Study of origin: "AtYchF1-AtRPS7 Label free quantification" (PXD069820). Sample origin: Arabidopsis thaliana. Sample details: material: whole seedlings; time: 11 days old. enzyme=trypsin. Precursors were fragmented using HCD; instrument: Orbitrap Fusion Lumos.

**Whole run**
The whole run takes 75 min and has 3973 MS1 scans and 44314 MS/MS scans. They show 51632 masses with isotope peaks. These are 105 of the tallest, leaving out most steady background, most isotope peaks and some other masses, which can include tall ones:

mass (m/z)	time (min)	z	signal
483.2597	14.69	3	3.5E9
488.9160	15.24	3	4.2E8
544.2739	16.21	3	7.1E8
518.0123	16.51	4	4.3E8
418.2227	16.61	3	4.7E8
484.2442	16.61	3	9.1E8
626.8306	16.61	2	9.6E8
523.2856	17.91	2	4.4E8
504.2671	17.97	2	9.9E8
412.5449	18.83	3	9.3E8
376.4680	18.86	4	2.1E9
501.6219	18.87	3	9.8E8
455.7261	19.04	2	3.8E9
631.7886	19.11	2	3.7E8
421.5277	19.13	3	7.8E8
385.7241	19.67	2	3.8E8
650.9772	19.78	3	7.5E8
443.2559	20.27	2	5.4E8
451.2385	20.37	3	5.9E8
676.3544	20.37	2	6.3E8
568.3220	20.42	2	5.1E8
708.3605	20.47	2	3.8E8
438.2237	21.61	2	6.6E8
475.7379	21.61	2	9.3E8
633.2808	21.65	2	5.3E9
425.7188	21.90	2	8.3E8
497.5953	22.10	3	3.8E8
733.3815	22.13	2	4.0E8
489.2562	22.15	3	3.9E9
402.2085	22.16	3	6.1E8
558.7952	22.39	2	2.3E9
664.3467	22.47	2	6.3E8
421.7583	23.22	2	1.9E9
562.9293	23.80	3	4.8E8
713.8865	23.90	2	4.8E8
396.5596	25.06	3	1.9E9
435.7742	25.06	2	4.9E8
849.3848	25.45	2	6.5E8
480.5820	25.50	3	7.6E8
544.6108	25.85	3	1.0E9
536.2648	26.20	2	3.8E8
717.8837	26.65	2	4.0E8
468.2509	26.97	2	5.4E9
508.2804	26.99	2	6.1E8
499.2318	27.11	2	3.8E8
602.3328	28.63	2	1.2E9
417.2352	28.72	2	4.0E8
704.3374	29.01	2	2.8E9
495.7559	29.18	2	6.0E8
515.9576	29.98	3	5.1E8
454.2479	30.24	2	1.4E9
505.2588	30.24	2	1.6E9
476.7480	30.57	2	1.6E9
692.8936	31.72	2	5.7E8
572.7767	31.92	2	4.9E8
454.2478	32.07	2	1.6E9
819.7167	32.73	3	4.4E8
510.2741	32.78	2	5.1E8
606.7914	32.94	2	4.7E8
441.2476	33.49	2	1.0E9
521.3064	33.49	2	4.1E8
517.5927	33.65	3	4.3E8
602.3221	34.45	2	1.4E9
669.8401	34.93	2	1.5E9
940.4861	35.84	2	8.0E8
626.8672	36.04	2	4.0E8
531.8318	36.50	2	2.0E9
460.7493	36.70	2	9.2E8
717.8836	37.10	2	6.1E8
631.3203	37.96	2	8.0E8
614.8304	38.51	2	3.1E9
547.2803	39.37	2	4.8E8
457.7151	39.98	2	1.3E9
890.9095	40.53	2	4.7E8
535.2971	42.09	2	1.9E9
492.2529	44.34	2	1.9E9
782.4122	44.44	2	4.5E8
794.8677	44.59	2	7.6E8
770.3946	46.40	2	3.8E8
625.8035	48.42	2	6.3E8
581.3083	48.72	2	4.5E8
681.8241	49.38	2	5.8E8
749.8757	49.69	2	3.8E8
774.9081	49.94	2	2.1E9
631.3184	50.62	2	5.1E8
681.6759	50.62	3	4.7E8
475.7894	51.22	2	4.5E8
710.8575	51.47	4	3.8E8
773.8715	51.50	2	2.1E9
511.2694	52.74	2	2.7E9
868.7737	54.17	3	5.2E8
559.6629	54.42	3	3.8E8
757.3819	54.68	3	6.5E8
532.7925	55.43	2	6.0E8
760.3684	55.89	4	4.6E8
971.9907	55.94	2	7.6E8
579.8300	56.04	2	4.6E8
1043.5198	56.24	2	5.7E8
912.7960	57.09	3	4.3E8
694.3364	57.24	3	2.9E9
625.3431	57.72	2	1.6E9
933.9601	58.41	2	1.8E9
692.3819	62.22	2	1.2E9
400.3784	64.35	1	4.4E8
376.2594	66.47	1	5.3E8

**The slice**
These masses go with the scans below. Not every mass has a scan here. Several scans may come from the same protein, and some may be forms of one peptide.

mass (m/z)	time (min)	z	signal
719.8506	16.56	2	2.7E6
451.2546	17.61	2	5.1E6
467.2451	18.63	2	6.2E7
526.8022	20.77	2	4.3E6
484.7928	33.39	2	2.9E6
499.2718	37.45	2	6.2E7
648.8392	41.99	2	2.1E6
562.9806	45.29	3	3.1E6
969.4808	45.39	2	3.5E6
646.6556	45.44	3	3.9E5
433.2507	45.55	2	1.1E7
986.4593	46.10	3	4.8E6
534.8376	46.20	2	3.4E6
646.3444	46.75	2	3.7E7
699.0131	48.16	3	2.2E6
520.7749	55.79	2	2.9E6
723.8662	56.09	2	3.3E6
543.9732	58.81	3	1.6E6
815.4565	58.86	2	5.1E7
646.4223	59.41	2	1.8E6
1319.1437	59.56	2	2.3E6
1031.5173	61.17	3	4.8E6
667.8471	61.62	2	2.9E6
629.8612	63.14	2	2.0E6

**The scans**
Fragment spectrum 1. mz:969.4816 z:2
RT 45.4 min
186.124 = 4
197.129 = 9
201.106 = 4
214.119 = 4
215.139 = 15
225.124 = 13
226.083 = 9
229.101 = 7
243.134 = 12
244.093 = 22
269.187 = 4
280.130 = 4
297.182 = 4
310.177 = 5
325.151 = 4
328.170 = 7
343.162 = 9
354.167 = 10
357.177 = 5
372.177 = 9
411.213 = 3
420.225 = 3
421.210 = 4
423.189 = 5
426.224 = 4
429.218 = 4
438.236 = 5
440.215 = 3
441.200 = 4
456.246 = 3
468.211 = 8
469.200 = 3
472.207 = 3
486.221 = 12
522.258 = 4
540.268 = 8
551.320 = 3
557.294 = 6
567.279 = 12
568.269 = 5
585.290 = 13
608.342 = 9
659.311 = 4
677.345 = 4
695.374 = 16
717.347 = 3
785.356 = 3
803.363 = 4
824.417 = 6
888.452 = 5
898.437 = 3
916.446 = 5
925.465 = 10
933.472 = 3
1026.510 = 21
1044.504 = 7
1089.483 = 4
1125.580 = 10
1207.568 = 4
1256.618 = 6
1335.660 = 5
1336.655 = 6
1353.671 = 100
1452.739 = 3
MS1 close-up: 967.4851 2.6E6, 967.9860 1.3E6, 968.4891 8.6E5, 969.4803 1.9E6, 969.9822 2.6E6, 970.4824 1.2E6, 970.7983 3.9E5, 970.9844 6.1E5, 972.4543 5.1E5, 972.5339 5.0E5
Annotated peaks:
186.12  int(NV-CO)
197.13  int(VP)
201.11  int(PM-CO)
214.12  int(NV)
215.14  a2
225.12  b2-H2O
226.08  int(EN-H2O)
229.10  int(PM)
243.13  b2
244.09  int(EN)
310.18  y2
325.15  int(ENV-H2O)
328.17  int(VPM)
343.16  int(ENV)
354.17  b3-H2O
357.18  int(LEN)
372.18  b3
420.23  y3-H2O
421.21  y3-NH3
429.22  int(PMVT)
438.24  y3
440.22  int(ENVP)
456.25  int(LENV)
468.21  b4-H2O
486.22  b4
551.32  y4
557.29  a5
567.28  b5-H2O
585.29  b5
608.34  y5
659.31  int(PMVTTE)
677.35  y12++
695.37  y6
824.42  y7
925.47  y8
1026.51  y9
1125.58  y10
1256.62  y11
1335.66  y12-H2O
1336.66  y12-NH3
1353.67  y12
1452.74  y13
Likeliest peptide: ELENVPMVTTESGLQYK (99%)
Source protein: Peptidyl-prolyl cis-trans isomerase FKBP16-3, chloroplastic (FKBP16-3, O22870)

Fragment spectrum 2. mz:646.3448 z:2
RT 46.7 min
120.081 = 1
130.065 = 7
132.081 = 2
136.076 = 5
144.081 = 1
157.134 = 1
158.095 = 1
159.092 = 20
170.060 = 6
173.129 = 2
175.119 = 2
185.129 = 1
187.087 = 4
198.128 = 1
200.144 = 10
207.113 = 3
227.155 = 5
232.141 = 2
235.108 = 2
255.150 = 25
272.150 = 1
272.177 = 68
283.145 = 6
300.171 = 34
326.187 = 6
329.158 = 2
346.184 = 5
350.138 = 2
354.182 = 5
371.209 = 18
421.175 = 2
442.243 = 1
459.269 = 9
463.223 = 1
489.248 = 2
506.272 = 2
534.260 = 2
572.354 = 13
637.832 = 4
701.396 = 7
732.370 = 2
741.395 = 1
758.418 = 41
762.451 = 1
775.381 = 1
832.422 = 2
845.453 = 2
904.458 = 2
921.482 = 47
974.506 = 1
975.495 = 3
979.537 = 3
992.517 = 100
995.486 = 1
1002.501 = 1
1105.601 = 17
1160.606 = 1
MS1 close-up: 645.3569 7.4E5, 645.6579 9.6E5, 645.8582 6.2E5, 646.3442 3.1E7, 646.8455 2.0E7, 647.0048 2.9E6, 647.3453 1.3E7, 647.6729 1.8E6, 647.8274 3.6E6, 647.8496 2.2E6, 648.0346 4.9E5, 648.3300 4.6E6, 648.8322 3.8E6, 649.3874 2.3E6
Annotated peaks:
136.08  imm(Y)
157.13  int(LA-CO)
158.10  y1-NH3
159.09  imm(W)
175.12  y1
185.13  int(LA)
207.11  int(AY-CO)
232.14  y2
235.11  int(AY)
272.18  a2
300.17  b2
329.16  y3-NH3
346.18  y3
350.14  int(YGE)
371.21  b3
421.18  int(AYGE)
442.24  y4-NH3
459.27  y4
463.22  int(YGEI)
572.35  y5
637.83  p-NH3++
701.40  y6
741.40  y7-NH3
758.42  y7
904.46  y8-NH3
921.48  y8
974.51  y9-H2O
975.50  y9-NH3
992.52  y9
1105.60  y10
Likeliest peptide: WLAYGEIINGR (99%)
Source protein: Photosystem I chlorophyll a/b-binding protein 3-1, chloroplastic (LHCA3, Q9SY97)
Probable second peptide in the scan: KAQVEEFYVITWNSPK (3+), giving y6 732.37, b7 832.42, y7 845.45, b8 995.49

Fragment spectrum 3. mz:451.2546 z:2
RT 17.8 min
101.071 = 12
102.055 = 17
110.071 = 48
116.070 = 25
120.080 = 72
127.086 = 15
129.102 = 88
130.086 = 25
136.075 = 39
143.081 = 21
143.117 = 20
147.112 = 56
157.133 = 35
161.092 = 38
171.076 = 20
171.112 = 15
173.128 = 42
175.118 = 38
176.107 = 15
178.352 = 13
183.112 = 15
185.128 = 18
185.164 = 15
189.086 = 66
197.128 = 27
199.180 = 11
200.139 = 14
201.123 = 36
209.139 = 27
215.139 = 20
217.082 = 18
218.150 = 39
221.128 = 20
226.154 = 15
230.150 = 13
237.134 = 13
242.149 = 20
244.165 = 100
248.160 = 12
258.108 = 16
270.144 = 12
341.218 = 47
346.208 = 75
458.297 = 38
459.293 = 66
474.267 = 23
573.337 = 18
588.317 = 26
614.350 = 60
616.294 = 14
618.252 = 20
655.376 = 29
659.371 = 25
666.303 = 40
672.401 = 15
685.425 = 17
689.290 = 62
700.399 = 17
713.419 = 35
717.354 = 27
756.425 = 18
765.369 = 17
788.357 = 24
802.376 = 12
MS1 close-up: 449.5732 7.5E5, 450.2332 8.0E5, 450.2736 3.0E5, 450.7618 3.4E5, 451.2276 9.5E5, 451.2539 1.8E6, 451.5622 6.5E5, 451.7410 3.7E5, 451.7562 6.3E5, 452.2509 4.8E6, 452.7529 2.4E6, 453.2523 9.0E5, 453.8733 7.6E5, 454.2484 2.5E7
Annotated peaks:
102.06  imm(E)
129.10  y1-H2O
130.09  y1-NH3
147.11  y1
161.09  a2
171.08  b2-H2O
189.09  b2
226.15  y2-H2O
244.17  y2
258.11  int(GEA)
270.14  b3-H2O
614.35  y6
713.42  y7
Likeliest peptide: STVGEALPK (80%)
Source protein: Small ribosomal subunit protein uS15c (At1g15810, A0A654EFC9), if the peptide is right

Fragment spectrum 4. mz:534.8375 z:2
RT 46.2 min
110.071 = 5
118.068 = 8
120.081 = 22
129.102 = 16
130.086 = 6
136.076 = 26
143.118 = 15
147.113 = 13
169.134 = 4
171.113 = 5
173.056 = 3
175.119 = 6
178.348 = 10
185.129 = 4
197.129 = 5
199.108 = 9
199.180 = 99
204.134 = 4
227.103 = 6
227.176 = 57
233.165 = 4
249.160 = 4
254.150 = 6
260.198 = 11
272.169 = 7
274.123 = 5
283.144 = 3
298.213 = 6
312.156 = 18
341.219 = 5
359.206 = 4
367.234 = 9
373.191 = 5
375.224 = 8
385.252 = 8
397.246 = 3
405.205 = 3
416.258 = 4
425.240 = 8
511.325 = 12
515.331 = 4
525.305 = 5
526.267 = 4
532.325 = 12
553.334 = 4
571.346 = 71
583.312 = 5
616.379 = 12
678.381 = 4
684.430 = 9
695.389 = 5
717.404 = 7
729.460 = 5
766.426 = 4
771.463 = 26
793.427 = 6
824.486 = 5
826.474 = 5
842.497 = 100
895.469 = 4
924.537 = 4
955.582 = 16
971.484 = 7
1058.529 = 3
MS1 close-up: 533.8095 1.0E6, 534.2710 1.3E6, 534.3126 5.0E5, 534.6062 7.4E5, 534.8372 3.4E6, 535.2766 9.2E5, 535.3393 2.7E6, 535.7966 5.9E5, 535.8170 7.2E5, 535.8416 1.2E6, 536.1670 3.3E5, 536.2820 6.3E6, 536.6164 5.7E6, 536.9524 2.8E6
Annotated peaks:
129.10  y1-H2O
130.09  y1-NH3
147.11  y1
169.13  int(PV-CO)
185.13  int(LA)
197.13  int(PV)
199.18  a2
227.18  b2
260.20  y2
298.21  b3
312.16  int(PVD)
367.23  b4-H2O
375.22  y3
397.25  int(SIPV)
425.24  int(IPVD)
553.33  y5-H2O
571.35  y5
684.43  y6
771.46  y7
824.49  y8-H2O
842.50  y8
955.58  y9
Likeliest peptide: ILASIPVDLK (99%)
Source protein: Peptidyl-prolyl cis-trans isomerase CYP37, chloroplastic (CYP37, P82869)

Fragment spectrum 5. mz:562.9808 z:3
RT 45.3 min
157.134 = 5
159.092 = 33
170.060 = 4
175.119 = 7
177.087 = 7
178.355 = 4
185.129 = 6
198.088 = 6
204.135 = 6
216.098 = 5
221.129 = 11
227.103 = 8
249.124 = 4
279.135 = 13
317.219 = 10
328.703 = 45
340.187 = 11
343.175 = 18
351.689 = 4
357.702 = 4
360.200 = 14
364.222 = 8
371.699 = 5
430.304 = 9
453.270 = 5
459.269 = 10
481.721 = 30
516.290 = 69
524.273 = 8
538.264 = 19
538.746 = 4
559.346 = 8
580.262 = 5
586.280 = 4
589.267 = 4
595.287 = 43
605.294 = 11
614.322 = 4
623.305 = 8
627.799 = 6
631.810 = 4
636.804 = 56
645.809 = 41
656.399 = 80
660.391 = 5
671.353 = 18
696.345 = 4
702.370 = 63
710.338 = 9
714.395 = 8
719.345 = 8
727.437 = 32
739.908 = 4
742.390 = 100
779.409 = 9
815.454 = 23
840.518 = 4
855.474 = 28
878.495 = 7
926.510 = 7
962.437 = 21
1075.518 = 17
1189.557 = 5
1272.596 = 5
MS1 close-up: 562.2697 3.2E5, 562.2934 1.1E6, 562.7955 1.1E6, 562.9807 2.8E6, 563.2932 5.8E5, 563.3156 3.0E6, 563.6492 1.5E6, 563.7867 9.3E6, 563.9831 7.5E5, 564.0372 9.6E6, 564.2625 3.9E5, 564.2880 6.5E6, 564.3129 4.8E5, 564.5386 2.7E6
Annotated peaks:
204.14  y2
317.22  y3
328.70  y6++
364.22  y7++
430.30  y4
559.35  y5
656.40  y6
727.44  y7
840.52  y8
Likeliest peptide: [Carbamidomethyl]-FAMLGAAGAIAPEILGK (70%)
Source protein: Photosystem I chlorophyll a/b-binding protein 3-1, chloroplastic (LHCA3, Q9SY97), if the peptide is right

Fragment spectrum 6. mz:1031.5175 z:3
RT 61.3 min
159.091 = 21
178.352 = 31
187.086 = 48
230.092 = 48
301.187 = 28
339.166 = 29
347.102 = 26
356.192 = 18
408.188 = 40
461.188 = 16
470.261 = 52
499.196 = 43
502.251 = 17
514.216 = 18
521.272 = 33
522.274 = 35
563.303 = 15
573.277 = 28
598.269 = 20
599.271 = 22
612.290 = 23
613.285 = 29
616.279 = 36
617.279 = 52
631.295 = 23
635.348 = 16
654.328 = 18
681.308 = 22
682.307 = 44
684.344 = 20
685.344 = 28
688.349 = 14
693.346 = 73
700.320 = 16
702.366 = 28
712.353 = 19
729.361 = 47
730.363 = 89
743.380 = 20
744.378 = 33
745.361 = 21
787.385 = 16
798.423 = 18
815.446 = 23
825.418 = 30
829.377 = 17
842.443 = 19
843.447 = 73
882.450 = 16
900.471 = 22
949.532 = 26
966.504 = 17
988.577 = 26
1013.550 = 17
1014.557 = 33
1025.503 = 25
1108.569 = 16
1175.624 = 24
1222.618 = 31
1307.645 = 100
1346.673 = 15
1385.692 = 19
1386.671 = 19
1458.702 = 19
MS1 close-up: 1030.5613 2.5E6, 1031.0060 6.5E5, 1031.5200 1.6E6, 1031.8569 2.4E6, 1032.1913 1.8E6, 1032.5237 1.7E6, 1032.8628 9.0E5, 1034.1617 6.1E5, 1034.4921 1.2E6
Annotated peaks:
339.17  b4
563.30  y5
654.33  y12++
966.50  b10
1108.57  b12
1222.62  b13
1307.65  y12
1385.69  b14
Likeliest peptide: GPSPPVGFQVAANYVAMVPSGQIFDSSLEK (60%)
Source protein: Peptidyl-prolyl cis-trans isomerase FKBP16-3, chloroplastic (FKBP16-3, O22870), if the peptide is right

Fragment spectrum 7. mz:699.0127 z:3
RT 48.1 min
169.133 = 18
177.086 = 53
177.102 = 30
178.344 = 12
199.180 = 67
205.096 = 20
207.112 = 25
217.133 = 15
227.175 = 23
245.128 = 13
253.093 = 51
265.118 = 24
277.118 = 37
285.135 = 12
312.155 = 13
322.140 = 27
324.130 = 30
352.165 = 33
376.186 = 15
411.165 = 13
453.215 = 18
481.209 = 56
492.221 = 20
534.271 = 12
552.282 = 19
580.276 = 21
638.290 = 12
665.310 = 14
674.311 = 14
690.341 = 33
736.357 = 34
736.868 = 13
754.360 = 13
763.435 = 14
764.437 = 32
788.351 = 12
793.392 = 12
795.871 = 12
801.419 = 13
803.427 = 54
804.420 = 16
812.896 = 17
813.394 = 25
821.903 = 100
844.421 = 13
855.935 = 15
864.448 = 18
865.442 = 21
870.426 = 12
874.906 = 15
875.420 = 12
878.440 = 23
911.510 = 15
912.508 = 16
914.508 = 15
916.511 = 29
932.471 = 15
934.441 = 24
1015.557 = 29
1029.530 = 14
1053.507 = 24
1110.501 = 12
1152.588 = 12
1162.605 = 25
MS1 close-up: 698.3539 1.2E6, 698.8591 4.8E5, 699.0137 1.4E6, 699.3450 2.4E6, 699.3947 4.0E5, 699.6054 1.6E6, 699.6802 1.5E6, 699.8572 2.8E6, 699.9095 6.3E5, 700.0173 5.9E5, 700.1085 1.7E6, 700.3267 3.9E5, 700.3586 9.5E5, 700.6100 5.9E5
Annotated peaks:
177.09  y2
253.09  b2
322.14  y3-H2O
324.13  b3
376.19  b7++
411.17  b4
492.22  b5-H2O
638.29  b6
736.36  b14++
793.39  b15++
812.90  b16-H2O++
813.39  b16-NH3++
821.90  b16++
878.44  b17++
Likeliest peptide: DHASVQLNIGHLDANGLYTG (99%)
Source protein: Small ribosomal subunit protein eS21z (RPS21B, Q9M337) (or a close relative)

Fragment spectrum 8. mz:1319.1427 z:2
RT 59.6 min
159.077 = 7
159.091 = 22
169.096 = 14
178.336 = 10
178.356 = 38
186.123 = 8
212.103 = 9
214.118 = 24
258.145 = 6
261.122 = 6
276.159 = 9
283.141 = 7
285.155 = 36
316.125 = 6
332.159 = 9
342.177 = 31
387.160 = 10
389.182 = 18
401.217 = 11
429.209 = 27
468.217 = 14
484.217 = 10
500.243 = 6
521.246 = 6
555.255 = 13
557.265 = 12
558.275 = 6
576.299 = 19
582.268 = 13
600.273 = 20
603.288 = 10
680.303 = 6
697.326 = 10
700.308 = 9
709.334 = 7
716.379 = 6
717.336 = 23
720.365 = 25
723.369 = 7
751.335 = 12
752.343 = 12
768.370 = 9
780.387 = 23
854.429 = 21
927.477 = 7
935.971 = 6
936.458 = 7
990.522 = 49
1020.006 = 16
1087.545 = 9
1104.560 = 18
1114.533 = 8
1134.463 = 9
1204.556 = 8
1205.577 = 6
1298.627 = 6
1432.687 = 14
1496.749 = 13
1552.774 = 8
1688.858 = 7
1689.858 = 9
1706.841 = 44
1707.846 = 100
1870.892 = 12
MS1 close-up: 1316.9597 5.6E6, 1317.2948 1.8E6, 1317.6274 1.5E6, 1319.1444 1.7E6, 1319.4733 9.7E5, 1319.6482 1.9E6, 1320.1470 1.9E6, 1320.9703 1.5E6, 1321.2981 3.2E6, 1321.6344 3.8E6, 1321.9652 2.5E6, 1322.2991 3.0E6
Annotated peaks:
169.10  int(PA)
186.12  a2
212.10  int(NP)
214.12  b2
258.15  y2-H2O
261.12  int(YP)
276.16  y2
283.14  int(NPA)
285.16  b3
316.13  int(GSGN)
332.16  int(PAY)
342.18  b4
389.18  int(AYPG)
401.22  a5
429.21  b5
468.22  b6-H2O
576.30  y5
582.27  b7-H2O
600.27  b7
603.29  int(PFFNP)
680.30  b8-NH3
697.33  b8
716.38  int(PFFNPL)
723.37  y6
751.34  b9-NH3
768.37  b9
780.39  y7
990.52  y9
1087.55  y10-NH3
1104.56  y10
1552.77  y14
1688.86  y16-H2O
1689.86  y16-H2O isotope
1706.84  y16
Likeliest peptide: [Carbamyl]-GLAGSGNPAYPGGPFFNPLGFGKDEK (90%)
Source protein: Photosystem I chlorophyll a/b-binding protein 3-1, chloroplastic (LHCA3, Q9SY97)

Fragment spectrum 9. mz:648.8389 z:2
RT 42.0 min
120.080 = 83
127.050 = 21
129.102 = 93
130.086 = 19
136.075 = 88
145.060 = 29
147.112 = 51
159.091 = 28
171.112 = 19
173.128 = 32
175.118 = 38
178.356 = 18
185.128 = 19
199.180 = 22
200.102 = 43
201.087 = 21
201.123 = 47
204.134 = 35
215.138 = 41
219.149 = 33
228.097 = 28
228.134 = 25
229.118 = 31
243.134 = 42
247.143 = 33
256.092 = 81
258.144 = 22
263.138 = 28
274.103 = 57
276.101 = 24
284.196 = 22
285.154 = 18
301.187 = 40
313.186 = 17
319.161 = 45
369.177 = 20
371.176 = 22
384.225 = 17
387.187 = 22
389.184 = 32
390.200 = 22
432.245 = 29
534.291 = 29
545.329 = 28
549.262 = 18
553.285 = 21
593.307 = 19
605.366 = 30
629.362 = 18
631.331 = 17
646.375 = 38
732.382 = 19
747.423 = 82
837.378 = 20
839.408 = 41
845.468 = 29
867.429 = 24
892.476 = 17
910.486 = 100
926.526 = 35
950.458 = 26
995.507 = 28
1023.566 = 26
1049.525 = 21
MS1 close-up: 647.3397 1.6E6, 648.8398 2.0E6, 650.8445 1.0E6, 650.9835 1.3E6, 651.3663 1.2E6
Annotated peaks:
127.05  b2-H2O
129.10  y1-H2O
130.09  y1-NH3
136.08  imm(Y)
145.06  b2
147.11  y1
204.13  y2
256.09  b3-H2O
274.10  b3
319.16  y3
369.18  b4-H2O
387.19  b4
432.25  y4
545.33  y5
646.38  y6
747.42  y7
892.48  y8-H2O
910.49  y8
1023.57  y9
Likeliest peptide: GSELYTTLIDGK (99%)
Source protein: Peptidyl-prolyl cis-trans isomerase CYP37, chloroplastic (CYP37, P82869)

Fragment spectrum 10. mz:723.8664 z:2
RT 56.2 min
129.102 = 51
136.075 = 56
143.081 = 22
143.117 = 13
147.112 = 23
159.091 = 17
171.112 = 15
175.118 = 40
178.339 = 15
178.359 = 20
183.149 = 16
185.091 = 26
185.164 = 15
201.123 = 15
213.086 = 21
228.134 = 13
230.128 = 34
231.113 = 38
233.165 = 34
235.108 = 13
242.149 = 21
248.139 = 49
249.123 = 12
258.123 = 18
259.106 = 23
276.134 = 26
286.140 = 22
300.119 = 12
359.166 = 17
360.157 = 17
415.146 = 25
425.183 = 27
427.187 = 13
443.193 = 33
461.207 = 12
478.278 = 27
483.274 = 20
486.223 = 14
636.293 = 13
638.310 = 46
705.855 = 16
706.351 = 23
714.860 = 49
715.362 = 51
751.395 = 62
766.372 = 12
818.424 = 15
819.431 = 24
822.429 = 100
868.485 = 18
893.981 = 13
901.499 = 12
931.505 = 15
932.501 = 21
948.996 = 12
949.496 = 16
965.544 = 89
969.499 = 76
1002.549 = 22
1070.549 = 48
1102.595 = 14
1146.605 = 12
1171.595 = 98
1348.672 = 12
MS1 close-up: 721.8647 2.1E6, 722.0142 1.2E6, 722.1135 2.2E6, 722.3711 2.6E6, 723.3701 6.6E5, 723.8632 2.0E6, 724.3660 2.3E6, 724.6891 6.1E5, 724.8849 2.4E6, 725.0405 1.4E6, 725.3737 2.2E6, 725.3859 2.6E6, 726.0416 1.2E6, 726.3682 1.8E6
Annotated peaks:
175.12  y1
231.11  int(FT-H2O)
248.14  a2
249.12  int(FT)
258.12  b2-H2O
259.11  b2-NH3
276.13  b2
360.16  b3-NH3
461.21  b4-NH3
478.28  y4
638.31  y5
714.86  p-H2O++
715.36  p-H2O++ isotope
751.40  y6
822.43  y7
969.50  y8
1070.55  y9
1171.60  y10
Likeliest peptide: QFTTFALC[Carbamidomethyl]GFVR (99%)
Source protein: Small ribosomal subunit protein eS21z (RPS21B, Q9M337) (or a close relative)

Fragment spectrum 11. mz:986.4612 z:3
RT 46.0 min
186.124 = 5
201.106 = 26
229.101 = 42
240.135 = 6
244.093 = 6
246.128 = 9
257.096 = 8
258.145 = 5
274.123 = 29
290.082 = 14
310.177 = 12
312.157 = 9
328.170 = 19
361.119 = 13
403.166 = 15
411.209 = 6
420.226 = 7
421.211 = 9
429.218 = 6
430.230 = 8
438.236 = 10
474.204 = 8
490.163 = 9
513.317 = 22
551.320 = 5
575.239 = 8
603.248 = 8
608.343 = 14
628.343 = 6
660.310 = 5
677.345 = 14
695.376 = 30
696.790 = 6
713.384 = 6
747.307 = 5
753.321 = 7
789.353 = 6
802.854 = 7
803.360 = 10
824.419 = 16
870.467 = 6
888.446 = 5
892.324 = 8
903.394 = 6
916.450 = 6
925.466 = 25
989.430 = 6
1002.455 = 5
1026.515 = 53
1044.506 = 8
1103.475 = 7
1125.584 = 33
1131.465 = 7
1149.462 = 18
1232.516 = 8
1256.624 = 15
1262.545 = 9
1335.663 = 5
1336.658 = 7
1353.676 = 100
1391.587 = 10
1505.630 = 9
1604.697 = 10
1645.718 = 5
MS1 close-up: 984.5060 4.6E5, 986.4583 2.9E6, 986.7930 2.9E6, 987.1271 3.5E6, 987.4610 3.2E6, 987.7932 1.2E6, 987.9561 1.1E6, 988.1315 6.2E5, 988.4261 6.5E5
Relative to scan 1, this peptide measures about 1019.41 Da heavier. Recurring here: scan 1's y6, y7, y8, y9, y10, y11, y12 and y12++. Moved by the same mass: that scan's b2 to 1262.55 (b10 here), b3 to 1391.59 (b11 here), b4 to 1505.63 (b12 here), b5 to 1604.70 (b13 here).
Annotated peaks:
201.11  int(PM-CO)
229.10  int(PM)
240.14  int(EK-H2O)
244.09  int(EN)
246.13  a2
258.15  int(EK)
274.12  b2
290.08  int(C[Carbamidomethyl]E)
310.18  y2
328.17  int(VPM)
361.12  int(C[Carbamidomethyl]EA)
403.17  b3
420.23  y3-H2O
421.21  y3-NH3
429.22  int(PMVT)
438.24  y3
474.20  b4
490.16  int(C[Carbamidomethyl]EAE)
551.32  y4
575.24  b9++
603.25  b5
608.34  y5
677.35  y12++
695.38  y6
753.32  b12++
802.85  b13++
803.36  b13++ isotope
824.42  y7
892.32  b7
925.47  y8
1026.52  y9
1125.58  y10
1149.46  b9
1256.62  y11
1262.55  b10
1335.66  y12-H2O
1336.66  y12-NH3
1353.68  y12
1391.59  b11
1505.63  b12
1604.70  b13
Likeliest peptide: LC[Carbamidomethyl]EAEC[Carbamidomethyl]EKELENVPMVTTESGLQYK (99%)
Source protein: Peptidyl-prolyl cis-trans isomerase FKBP16-3, chloroplastic (FKBP16-3, O22870)

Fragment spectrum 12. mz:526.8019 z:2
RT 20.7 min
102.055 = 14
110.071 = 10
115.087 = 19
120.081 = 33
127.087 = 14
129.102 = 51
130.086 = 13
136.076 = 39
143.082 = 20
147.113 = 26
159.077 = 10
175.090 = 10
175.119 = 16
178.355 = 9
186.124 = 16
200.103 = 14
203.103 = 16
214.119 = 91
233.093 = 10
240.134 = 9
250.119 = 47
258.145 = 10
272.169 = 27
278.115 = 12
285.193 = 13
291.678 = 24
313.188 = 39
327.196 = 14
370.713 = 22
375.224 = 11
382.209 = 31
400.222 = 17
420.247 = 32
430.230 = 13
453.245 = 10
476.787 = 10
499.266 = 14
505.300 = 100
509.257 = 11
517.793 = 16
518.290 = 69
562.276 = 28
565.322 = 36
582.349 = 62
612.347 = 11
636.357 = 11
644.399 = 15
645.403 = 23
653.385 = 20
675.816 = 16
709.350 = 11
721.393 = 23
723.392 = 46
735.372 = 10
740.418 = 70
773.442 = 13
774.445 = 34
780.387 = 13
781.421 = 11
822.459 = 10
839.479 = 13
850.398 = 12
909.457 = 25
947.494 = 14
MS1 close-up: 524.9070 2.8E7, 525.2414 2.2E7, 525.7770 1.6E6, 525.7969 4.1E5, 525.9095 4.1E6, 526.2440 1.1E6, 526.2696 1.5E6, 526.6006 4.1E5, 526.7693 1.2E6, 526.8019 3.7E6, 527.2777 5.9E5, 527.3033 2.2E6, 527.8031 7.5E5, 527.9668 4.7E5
Annotated peaks:
159.08  int(SA)
175.12  y1
186.12  a2
214.12  b2
240.13  int(VSA-H2O)
258.15  int(VSA)
272.17  y2
285.19  a3
291.68  y5++
313.19  b3
327.20  y6++
370.71  y7++
382.21  b4-H2O
400.22  b4
420.25  y8++
453.25  b5-H2O
476.79  y9++
517.79  p-H2O++
518.29  p-NH3++
565.32  y5-NH3
582.35  y5
636.36  y6-NH3
653.39  y6
723.39  y7-NH3
740.42  y7
822.46  y8-NH3
839.48  y8
Likeliest peptide: [Carbamyl]-GLVSAPGRPR (90%)
Source protein: Peptidyl-prolyl cis-trans isomerase FKBP16-3, chloroplastic (FKBP16-3, O22870)

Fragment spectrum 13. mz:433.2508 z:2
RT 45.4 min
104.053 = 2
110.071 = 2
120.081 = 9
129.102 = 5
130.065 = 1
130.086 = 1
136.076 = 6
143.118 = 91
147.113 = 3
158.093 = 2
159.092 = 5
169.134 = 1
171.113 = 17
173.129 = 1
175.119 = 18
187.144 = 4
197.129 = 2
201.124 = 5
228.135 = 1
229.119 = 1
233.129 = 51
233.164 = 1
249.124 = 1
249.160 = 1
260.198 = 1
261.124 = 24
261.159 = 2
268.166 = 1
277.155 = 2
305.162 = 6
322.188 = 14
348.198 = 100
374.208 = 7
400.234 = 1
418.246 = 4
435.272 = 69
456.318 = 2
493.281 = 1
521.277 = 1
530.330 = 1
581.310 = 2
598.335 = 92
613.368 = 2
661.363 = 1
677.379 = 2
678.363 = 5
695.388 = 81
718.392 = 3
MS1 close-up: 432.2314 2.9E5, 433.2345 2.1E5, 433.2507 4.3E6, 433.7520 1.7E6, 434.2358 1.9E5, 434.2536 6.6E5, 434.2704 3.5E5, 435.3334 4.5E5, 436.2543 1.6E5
Annotated peaks:
120.08  imm(F)
136.08  imm(Y)
143.12  a2
158.09  y1-NH3
171.11  b2
175.12  y1
233.13  int(PY-CO)
233.16  int(LF-CO)
249.16  int(YL-CO)
261.12  int(PY)
261.16  int(LF)
268.17  b3
277.16  int(YL)
305.16  y2-NH3
322.19  y2
348.20  y5++
374.21  int(LPY)
418.25  y3-NH3
435.27  y3
521.28  int(PYLF)
581.31  y4-NH3
598.34  y4
678.36  y5-NH3
695.39  y5
Likeliest peptide: GLPYLFR (99%)
Source protein: Peptidyl-prolyl cis-trans isomerase FKBP16-3, chloroplastic (FKBP16-3, O22870)

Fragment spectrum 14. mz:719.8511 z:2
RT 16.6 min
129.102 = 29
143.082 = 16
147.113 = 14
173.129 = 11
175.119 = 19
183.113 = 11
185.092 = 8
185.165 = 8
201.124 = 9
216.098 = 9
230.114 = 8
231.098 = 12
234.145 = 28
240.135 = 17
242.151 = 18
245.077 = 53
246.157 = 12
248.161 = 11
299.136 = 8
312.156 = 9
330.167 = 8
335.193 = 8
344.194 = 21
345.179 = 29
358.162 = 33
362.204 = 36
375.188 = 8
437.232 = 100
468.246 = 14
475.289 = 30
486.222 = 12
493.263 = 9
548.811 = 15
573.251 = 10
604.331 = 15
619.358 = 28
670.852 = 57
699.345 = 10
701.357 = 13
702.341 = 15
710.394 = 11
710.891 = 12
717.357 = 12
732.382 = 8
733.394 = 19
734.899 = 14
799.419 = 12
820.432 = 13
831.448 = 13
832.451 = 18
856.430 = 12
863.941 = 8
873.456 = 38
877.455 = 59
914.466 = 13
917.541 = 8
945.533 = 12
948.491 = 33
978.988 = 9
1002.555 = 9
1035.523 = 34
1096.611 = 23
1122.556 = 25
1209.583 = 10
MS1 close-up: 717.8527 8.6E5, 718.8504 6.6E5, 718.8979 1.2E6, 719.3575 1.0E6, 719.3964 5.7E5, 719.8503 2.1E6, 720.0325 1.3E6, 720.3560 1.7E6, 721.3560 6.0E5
Annotated peaks:
143.08  b2
175.12  y1
216.10  int(SAG)
230.11  b3
246.16  y2
299.14  b4-H2O
619.36  y5
733.39  y6
820.43  y7
877.46  y8
948.49  y9
1035.52  y10
1122.56  y11
1209.58  y12
Likeliest peptide: AASSSSAGSNPYIAR (99%)
Source protein: GLABRA2 expression modulator (GEM, Q8S8F8)
Probable second peptide in the scan: RVNQAYVIGTSTK (2+), giving y1 147.11, y2 248.16, y3 335.19, y5 493.26, b6 732.38, b7 831.45

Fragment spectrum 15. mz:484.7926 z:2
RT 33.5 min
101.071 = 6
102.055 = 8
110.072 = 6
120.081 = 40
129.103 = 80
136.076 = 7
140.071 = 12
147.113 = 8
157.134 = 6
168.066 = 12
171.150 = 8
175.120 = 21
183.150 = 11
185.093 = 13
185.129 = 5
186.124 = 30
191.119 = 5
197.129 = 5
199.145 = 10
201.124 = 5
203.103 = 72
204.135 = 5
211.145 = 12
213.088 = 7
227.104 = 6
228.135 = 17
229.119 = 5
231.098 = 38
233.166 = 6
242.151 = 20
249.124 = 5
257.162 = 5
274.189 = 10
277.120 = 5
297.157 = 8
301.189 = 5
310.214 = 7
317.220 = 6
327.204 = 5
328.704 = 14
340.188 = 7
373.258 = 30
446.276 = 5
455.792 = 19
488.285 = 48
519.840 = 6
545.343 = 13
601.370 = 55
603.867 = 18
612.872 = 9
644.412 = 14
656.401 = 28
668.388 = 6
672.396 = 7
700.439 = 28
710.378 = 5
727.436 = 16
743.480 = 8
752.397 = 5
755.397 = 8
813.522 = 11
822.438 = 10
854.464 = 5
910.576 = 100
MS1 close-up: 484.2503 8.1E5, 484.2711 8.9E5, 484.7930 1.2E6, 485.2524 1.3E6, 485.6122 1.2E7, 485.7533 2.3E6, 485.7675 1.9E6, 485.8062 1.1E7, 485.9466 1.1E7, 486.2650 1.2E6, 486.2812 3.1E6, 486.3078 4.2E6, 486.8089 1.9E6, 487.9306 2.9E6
Annotated peaks:
101.07  a2
102.06  imm(E)
129.10  y1-H2O
147.11  y1
186.12  y2-H2O
204.14  y2
242.15  b3
317.22  y3
328.70  y6++
656.40  y6
727.44  y7
Likeliest peptide: GAIAPEILGK (80%)
Source protein: Photosystem I chlorophyll a/b-binding protein 3-1, chloroplastic (LHCA3, Q9SY97), if the peptide is right

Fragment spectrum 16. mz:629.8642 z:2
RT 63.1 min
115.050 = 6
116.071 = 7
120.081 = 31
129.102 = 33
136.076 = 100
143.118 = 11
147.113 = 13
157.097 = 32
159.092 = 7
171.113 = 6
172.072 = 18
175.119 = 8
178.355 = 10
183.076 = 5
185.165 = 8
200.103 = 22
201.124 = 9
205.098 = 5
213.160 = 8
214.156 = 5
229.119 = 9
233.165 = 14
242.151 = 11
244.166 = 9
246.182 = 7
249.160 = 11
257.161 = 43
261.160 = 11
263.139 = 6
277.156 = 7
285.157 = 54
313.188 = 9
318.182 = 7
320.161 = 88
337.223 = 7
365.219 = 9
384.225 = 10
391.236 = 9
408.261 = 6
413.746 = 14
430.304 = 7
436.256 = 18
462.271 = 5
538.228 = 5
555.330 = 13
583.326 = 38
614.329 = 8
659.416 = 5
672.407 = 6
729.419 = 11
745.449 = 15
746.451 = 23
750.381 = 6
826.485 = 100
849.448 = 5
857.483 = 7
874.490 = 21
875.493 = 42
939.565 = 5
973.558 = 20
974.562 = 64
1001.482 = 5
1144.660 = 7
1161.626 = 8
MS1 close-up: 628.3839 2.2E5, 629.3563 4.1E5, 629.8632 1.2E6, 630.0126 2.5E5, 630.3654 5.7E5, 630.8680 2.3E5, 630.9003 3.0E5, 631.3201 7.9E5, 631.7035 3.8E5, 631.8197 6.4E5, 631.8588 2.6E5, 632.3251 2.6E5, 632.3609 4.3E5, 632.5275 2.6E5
Annotated peaks:
120.08  imm(F)
129.10  a1
136.08  imm(Y)
147.11  y1
157.10  b1
244.17  y2
249.16  int(YI-CO)
277.16  int(YI)
320.16  b2
365.22  y7++
391.24  y3
413.75  y8++
436.26  int(PGPLA)
462.27  y4
583.33  int(PGPLAF)
672.41  y6
826.49  y8
939.57  y9
Likeliest peptide: [Carbamyl]-LYIPGPLAFPK (85%)
Source protein: Peptidyl-prolyl cis-trans isomerase FKBP16-3, chloroplastic (FKBP16-3, O22870)

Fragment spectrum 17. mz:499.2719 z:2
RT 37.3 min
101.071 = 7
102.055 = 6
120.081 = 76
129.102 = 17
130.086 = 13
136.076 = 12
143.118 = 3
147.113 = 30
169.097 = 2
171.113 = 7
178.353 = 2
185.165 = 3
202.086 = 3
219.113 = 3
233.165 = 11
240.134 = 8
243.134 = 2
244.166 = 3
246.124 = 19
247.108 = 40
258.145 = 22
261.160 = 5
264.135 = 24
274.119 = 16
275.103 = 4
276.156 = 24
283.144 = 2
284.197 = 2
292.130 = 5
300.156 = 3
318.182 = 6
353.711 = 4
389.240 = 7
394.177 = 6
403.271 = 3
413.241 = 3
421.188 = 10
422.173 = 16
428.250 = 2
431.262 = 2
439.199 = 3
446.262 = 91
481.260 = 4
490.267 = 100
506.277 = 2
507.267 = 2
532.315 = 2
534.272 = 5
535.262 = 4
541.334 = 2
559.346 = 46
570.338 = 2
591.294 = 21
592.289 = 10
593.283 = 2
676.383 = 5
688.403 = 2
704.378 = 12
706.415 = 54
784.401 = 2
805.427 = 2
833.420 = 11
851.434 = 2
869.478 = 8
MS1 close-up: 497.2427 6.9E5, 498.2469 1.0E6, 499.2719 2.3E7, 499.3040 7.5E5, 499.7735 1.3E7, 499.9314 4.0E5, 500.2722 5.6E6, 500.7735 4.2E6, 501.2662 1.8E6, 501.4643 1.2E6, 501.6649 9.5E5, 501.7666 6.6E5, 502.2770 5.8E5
Annotated peaks:
101.07  a1
102.06  imm(E)
120.08  imm(F)
129.10  y1-H2O
130.09  y1-NH3
136.08  imm(Y)
143.12  int(LG-CO)
147.11  y1
171.11  int(LG)
233.17  int(FL-CO)
243.13  int(LE)
258.15  y2-H2O
261.16  int(FL)
264.14  a2
274.12  b2-H2O
275.10  b2-NH3
276.16  y2
284.20  int(LGL)
292.13  b2
300.16  int(GLE)
318.18  int(FLG)
353.71  y6++
389.24  y3
413.24  int(LGLE)
421.19  b3-H2O
422.17  b3-NH3
428.25  y4-H2O
439.20  b3
446.26  y4
490.27  p-H2O++
534.27  b4-H2O
535.26  b4-NH3
541.33  y5-H2O
559.35  y5
591.29  b5-H2O
688.40  y6-H2O
704.38  b6-H2O
706.42  y6
833.42  b7-H2O
851.43  b7
869.48  y7
Likeliest peptide: QYFLGLEK (99%)
Source protein: Photosystem I chlorophyll a/b-binding protein 3-1, chloroplastic (LHCA3, Q9SY97)

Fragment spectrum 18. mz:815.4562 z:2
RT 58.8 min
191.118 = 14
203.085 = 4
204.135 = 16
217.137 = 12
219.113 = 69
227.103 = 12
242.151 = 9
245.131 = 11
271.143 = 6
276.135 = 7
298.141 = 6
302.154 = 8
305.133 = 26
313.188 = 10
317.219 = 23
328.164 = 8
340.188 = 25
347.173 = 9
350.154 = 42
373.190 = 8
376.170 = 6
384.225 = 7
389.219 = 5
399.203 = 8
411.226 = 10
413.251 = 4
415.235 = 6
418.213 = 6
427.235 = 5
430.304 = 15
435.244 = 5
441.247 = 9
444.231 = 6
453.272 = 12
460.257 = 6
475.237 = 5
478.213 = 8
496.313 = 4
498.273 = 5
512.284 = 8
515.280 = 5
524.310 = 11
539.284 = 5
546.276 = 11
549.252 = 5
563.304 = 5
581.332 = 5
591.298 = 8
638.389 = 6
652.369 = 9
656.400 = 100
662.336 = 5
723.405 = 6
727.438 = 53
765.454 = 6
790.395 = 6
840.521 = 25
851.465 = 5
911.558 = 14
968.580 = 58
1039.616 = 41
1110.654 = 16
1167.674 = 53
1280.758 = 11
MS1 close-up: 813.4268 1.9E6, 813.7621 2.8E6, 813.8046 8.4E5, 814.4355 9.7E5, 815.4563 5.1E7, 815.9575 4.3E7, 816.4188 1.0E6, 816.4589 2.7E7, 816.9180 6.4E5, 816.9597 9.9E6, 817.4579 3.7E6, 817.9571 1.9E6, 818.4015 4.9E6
Annotated peaks:
191.12  a2
203.09  int(AM)
204.14  y2
217.14  int(ML-CO)
219.11  b2
227.10  int(PE)
242.15  int(LGA)
245.13  int(ML)
271.14  int(AAGA)
298.14  int(APE)
302.15  int(MLG)
313.19  int(LGAA)
317.22  y3
340.19  int(PEI)
350.15  b3
373.19  int(AMLG)
411.23  int(IAPE)
430.30  y4
453.27  int(PEIL)
563.30  a6
591.30  b6
638.39  y6-H2O
656.40  y6
662.34  b7
727.44  y7
790.40  b9
840.52  y8
911.56  y9
968.58  y10
1039.62  y11
1110.65  y12
1167.67  y13
1280.76  y14
Likeliest peptide: FAMLGAAGAIAPEILGK (99%)
Source protein: Photosystem I chlorophyll a/b-binding protein 3-1, chloroplastic (LHCA3, Q9SY97)

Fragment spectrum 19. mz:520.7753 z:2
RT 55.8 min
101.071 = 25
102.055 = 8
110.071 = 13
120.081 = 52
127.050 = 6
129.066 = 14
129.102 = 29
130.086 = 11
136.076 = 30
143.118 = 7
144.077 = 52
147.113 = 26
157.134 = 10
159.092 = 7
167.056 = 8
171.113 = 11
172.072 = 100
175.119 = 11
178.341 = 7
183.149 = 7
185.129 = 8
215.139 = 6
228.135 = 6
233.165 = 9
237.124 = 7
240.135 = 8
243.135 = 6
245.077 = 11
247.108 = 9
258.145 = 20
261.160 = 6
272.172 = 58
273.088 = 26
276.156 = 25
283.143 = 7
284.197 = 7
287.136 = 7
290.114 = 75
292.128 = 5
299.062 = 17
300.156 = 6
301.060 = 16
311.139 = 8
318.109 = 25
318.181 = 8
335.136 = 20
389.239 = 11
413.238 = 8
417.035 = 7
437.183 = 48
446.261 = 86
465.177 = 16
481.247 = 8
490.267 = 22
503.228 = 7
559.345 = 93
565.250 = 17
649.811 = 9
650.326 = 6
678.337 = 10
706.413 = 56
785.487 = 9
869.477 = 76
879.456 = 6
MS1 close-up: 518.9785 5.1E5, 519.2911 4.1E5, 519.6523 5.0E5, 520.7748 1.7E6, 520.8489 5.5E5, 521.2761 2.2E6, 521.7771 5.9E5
Relative to scan 17, the neutral mass is about 43.01 Da heavier. Shared peaks include that scan's y1, y2, y3, y4, y5, y6 and y7. Moved by the same mass: scan 17's b2 to 335.14.
Annotated peaks:
101.07  imm(Q)
102.06  imm(E)
120.08  imm(F)
129.10  y1-H2O
130.09  y1-NH3
136.08  imm(Y)
143.12  int(LG-CO)
144.08  a1
147.11  y1
171.11  int(LG)
172.07  b1
215.14  int(LE-CO)
233.17  int(FL-CO)
243.14  int(LE)
258.15  y2-H2O
261.16  int(FL)
276.16  y2
283.14  int(YF-CO)
284.20  int(LGL)
300.16  int(GLE)
311.14  int(YF)
318.11  b2-NH3
318.18  int(FLG)
335.14  b2
389.24  y3
413.24  int(LGLE)
446.26  y4
465.18  b3-NH3
481.25  int(YFLG)
559.35  y5
706.41  y6
869.48  y7
Likeliest peptide: [Carbamyl]-QYFLGLEK (85%)
Source protein: Photosystem I chlorophyll a/b-binding protein 3-1, chloroplastic (LHCA3, Q9SY97)

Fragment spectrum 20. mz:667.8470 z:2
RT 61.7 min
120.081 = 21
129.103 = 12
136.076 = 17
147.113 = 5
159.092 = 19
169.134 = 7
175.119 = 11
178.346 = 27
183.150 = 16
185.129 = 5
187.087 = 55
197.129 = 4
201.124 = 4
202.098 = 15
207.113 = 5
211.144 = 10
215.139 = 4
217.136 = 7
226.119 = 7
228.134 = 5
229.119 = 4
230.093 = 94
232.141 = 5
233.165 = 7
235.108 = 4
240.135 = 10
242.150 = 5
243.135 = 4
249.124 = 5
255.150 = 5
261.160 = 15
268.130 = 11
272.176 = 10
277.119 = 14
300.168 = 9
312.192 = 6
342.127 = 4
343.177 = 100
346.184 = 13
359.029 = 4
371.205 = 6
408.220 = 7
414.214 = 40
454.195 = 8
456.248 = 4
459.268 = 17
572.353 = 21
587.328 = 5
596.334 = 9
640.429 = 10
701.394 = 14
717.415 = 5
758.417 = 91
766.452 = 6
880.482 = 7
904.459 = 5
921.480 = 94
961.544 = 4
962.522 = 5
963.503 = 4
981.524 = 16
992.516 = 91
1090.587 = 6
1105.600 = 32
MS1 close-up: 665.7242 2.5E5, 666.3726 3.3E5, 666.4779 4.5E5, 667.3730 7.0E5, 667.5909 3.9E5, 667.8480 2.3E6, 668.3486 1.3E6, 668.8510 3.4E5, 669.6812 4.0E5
Against scan 2, this peptide measures about 43.00 Da heavier. The peaks in common include scan 2's y3, y4, y5, y6, y7, y8, y9 and y10. Shifted by that mass: that scan's b2 to 343.18, b3 to 414.21.
Annotated peaks:
136.08  imm(Y)
159.09  imm(W)
175.12  y1
185.13  int(LA)
202.10  a1
207.11  int(AY-CO)
215.14  int(EI-CO)
228.13  int(IN)
230.09  b1
232.14  y2
235.11  int(AY)
243.14  int(EI)
343.18  b2
346.18  y3
414.21  b3
459.27  y4
572.35  y5
701.39  y6
758.42  y7
904.46  y8-NH3
921.48  y8
992.52  y9
1105.60  y10
Likeliest peptide: [Carbamyl]-WLAYGEIINGR (90%)
Source protein: Photosystem I chlorophyll a/b-binding protein 3-1, chloroplastic (LHCA3, Q9SY97)

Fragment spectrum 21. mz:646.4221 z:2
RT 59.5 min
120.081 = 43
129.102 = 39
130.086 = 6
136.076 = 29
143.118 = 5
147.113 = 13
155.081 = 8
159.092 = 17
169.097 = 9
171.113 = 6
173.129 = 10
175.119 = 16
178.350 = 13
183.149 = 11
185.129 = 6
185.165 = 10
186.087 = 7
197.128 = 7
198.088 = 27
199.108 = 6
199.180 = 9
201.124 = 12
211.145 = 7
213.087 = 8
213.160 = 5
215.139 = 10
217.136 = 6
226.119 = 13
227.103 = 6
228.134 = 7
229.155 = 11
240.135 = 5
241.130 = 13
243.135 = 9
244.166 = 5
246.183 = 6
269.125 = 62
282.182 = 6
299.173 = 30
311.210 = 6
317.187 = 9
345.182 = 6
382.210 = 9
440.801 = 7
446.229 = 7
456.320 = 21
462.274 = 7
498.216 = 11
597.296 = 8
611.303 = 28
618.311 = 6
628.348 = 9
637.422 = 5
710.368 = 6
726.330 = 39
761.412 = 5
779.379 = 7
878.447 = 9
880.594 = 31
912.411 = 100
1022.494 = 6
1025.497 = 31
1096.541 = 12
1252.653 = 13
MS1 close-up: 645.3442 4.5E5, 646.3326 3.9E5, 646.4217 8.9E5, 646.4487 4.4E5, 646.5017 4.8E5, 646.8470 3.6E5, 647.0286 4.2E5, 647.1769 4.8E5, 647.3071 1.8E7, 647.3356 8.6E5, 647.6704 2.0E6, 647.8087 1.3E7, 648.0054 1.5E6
Annotated peaks:
129.10  y1-H2O
130.09  y1-NH3
147.11  y1
186.09  b2
229.16  y2-NH3
246.18  y2
299.17  b3
440.80  y8++
456.32  y4
637.42  p-H2O++
880.59  y8
Likeliest peptide: QGLLPLTIPLVK (99%)
Source protein: Cyclin delta-3 (At2g23370, Q8RWU1)

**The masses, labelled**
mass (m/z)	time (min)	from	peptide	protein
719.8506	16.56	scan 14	AASSSSAGSNPYIAR	GEM
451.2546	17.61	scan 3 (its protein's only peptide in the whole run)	STVGEALPK (uncertain)	Small ribosomal subunit protein uS15c (A0A654EFC9), if the peptide is right (rests on one peptide)
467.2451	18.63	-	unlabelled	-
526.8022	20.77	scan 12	[Carbamyl]-GLVSAPGRPR	FKBP16-3
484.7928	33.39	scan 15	GAIAPEILGK (uncertain)	LHCA3, if the peptide is right
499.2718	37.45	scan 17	QYFLGLEK	LHCA3
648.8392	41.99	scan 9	GSELYTTLIDGK	CYP37
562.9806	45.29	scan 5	[Carbamidomethyl]-FAMLGAAGAIAPEILGK (uncertain)	LHCA3, if the peptide is right
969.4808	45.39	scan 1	ELENVPMVTTESGLQYK	FKBP16-3
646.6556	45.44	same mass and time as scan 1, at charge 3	ELENVPMVTTESGLQYK	FKBP16-3
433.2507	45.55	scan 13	GLPYLFR	FKBP16-3
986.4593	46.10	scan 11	LC[Carbamidomethyl]EAEC[Carbamidomethyl]EKELENVPMVTTESGLQYK	FKBP16-3
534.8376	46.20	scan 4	ILASIPVDLK	CYP37
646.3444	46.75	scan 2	WLAYGEIINGR	LHCA3
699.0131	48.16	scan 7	DHASVQLNIGHLDANGLYTG	RPS21B (or a close relative)
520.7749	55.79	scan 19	[Carbamyl]-QYFLGLEK	LHCA3
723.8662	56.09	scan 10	QFTTFALC[Carbamidomethyl]GFVR	RPS21B (or a close relative)
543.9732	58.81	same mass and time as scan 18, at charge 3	FAMLGAAGAIAPEILGK	LHCA3
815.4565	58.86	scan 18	FAMLGAAGAIAPEILGK	LHCA3
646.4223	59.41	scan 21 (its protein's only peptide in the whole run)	QGLLPLTIPLVK	Cyclin delta-3 (Q8RWU1) (rests on one peptide)
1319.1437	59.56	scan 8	[Carbamyl]-GLAGSGNPAYPGGPFFNPLGFGKDEK	LHCA3
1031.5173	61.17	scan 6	GPSPPVGFQVAANYVAMVPSGQIFDSSLEK (uncertain)	FKBP16-3, if the peptide is right
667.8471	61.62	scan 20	[Carbamyl]-WLAYGEIINGR	LHCA3
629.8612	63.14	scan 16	[Carbamyl]-LYIPGPLAFPK	FKBP16-3

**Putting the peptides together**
- Scans 1, 11, 12, 13 and 16: 5 peptides of Peptidyl-prolyl cis-trans isomerase FKBP16-3, chloroplastic (FKBP16-3, O22870). These scans cover residues 87-111, 148-154 and 179-199 of its 223 residues. Scan 6 may belong here too.
- Scans 2, 8, 17, 18, 19 and 20: 4 peptides of Photosystem I chlorophyll a/b-binding protein 3-1, chloroplastic (LHCA3, Q9SY97). These scans cover residues 95-122 and 183-216 of its 273 residues. Scans 5 and 15 may belong here too.
- Scans 4 and 9: 2 peptides of Peptidyl-prolyl cis-trans isomerase CYP37, chloroplastic (CYP37, P82869). These scans cover residues 184-193 and 196-207 of its 466 residues.
- Scans 7 and 10: 2 peptides of Small ribosomal subunit protein eS21z (RPS21B, Q9M337). These scans cover residues 28-59 of its 82 residues. Each could also come from a close relative.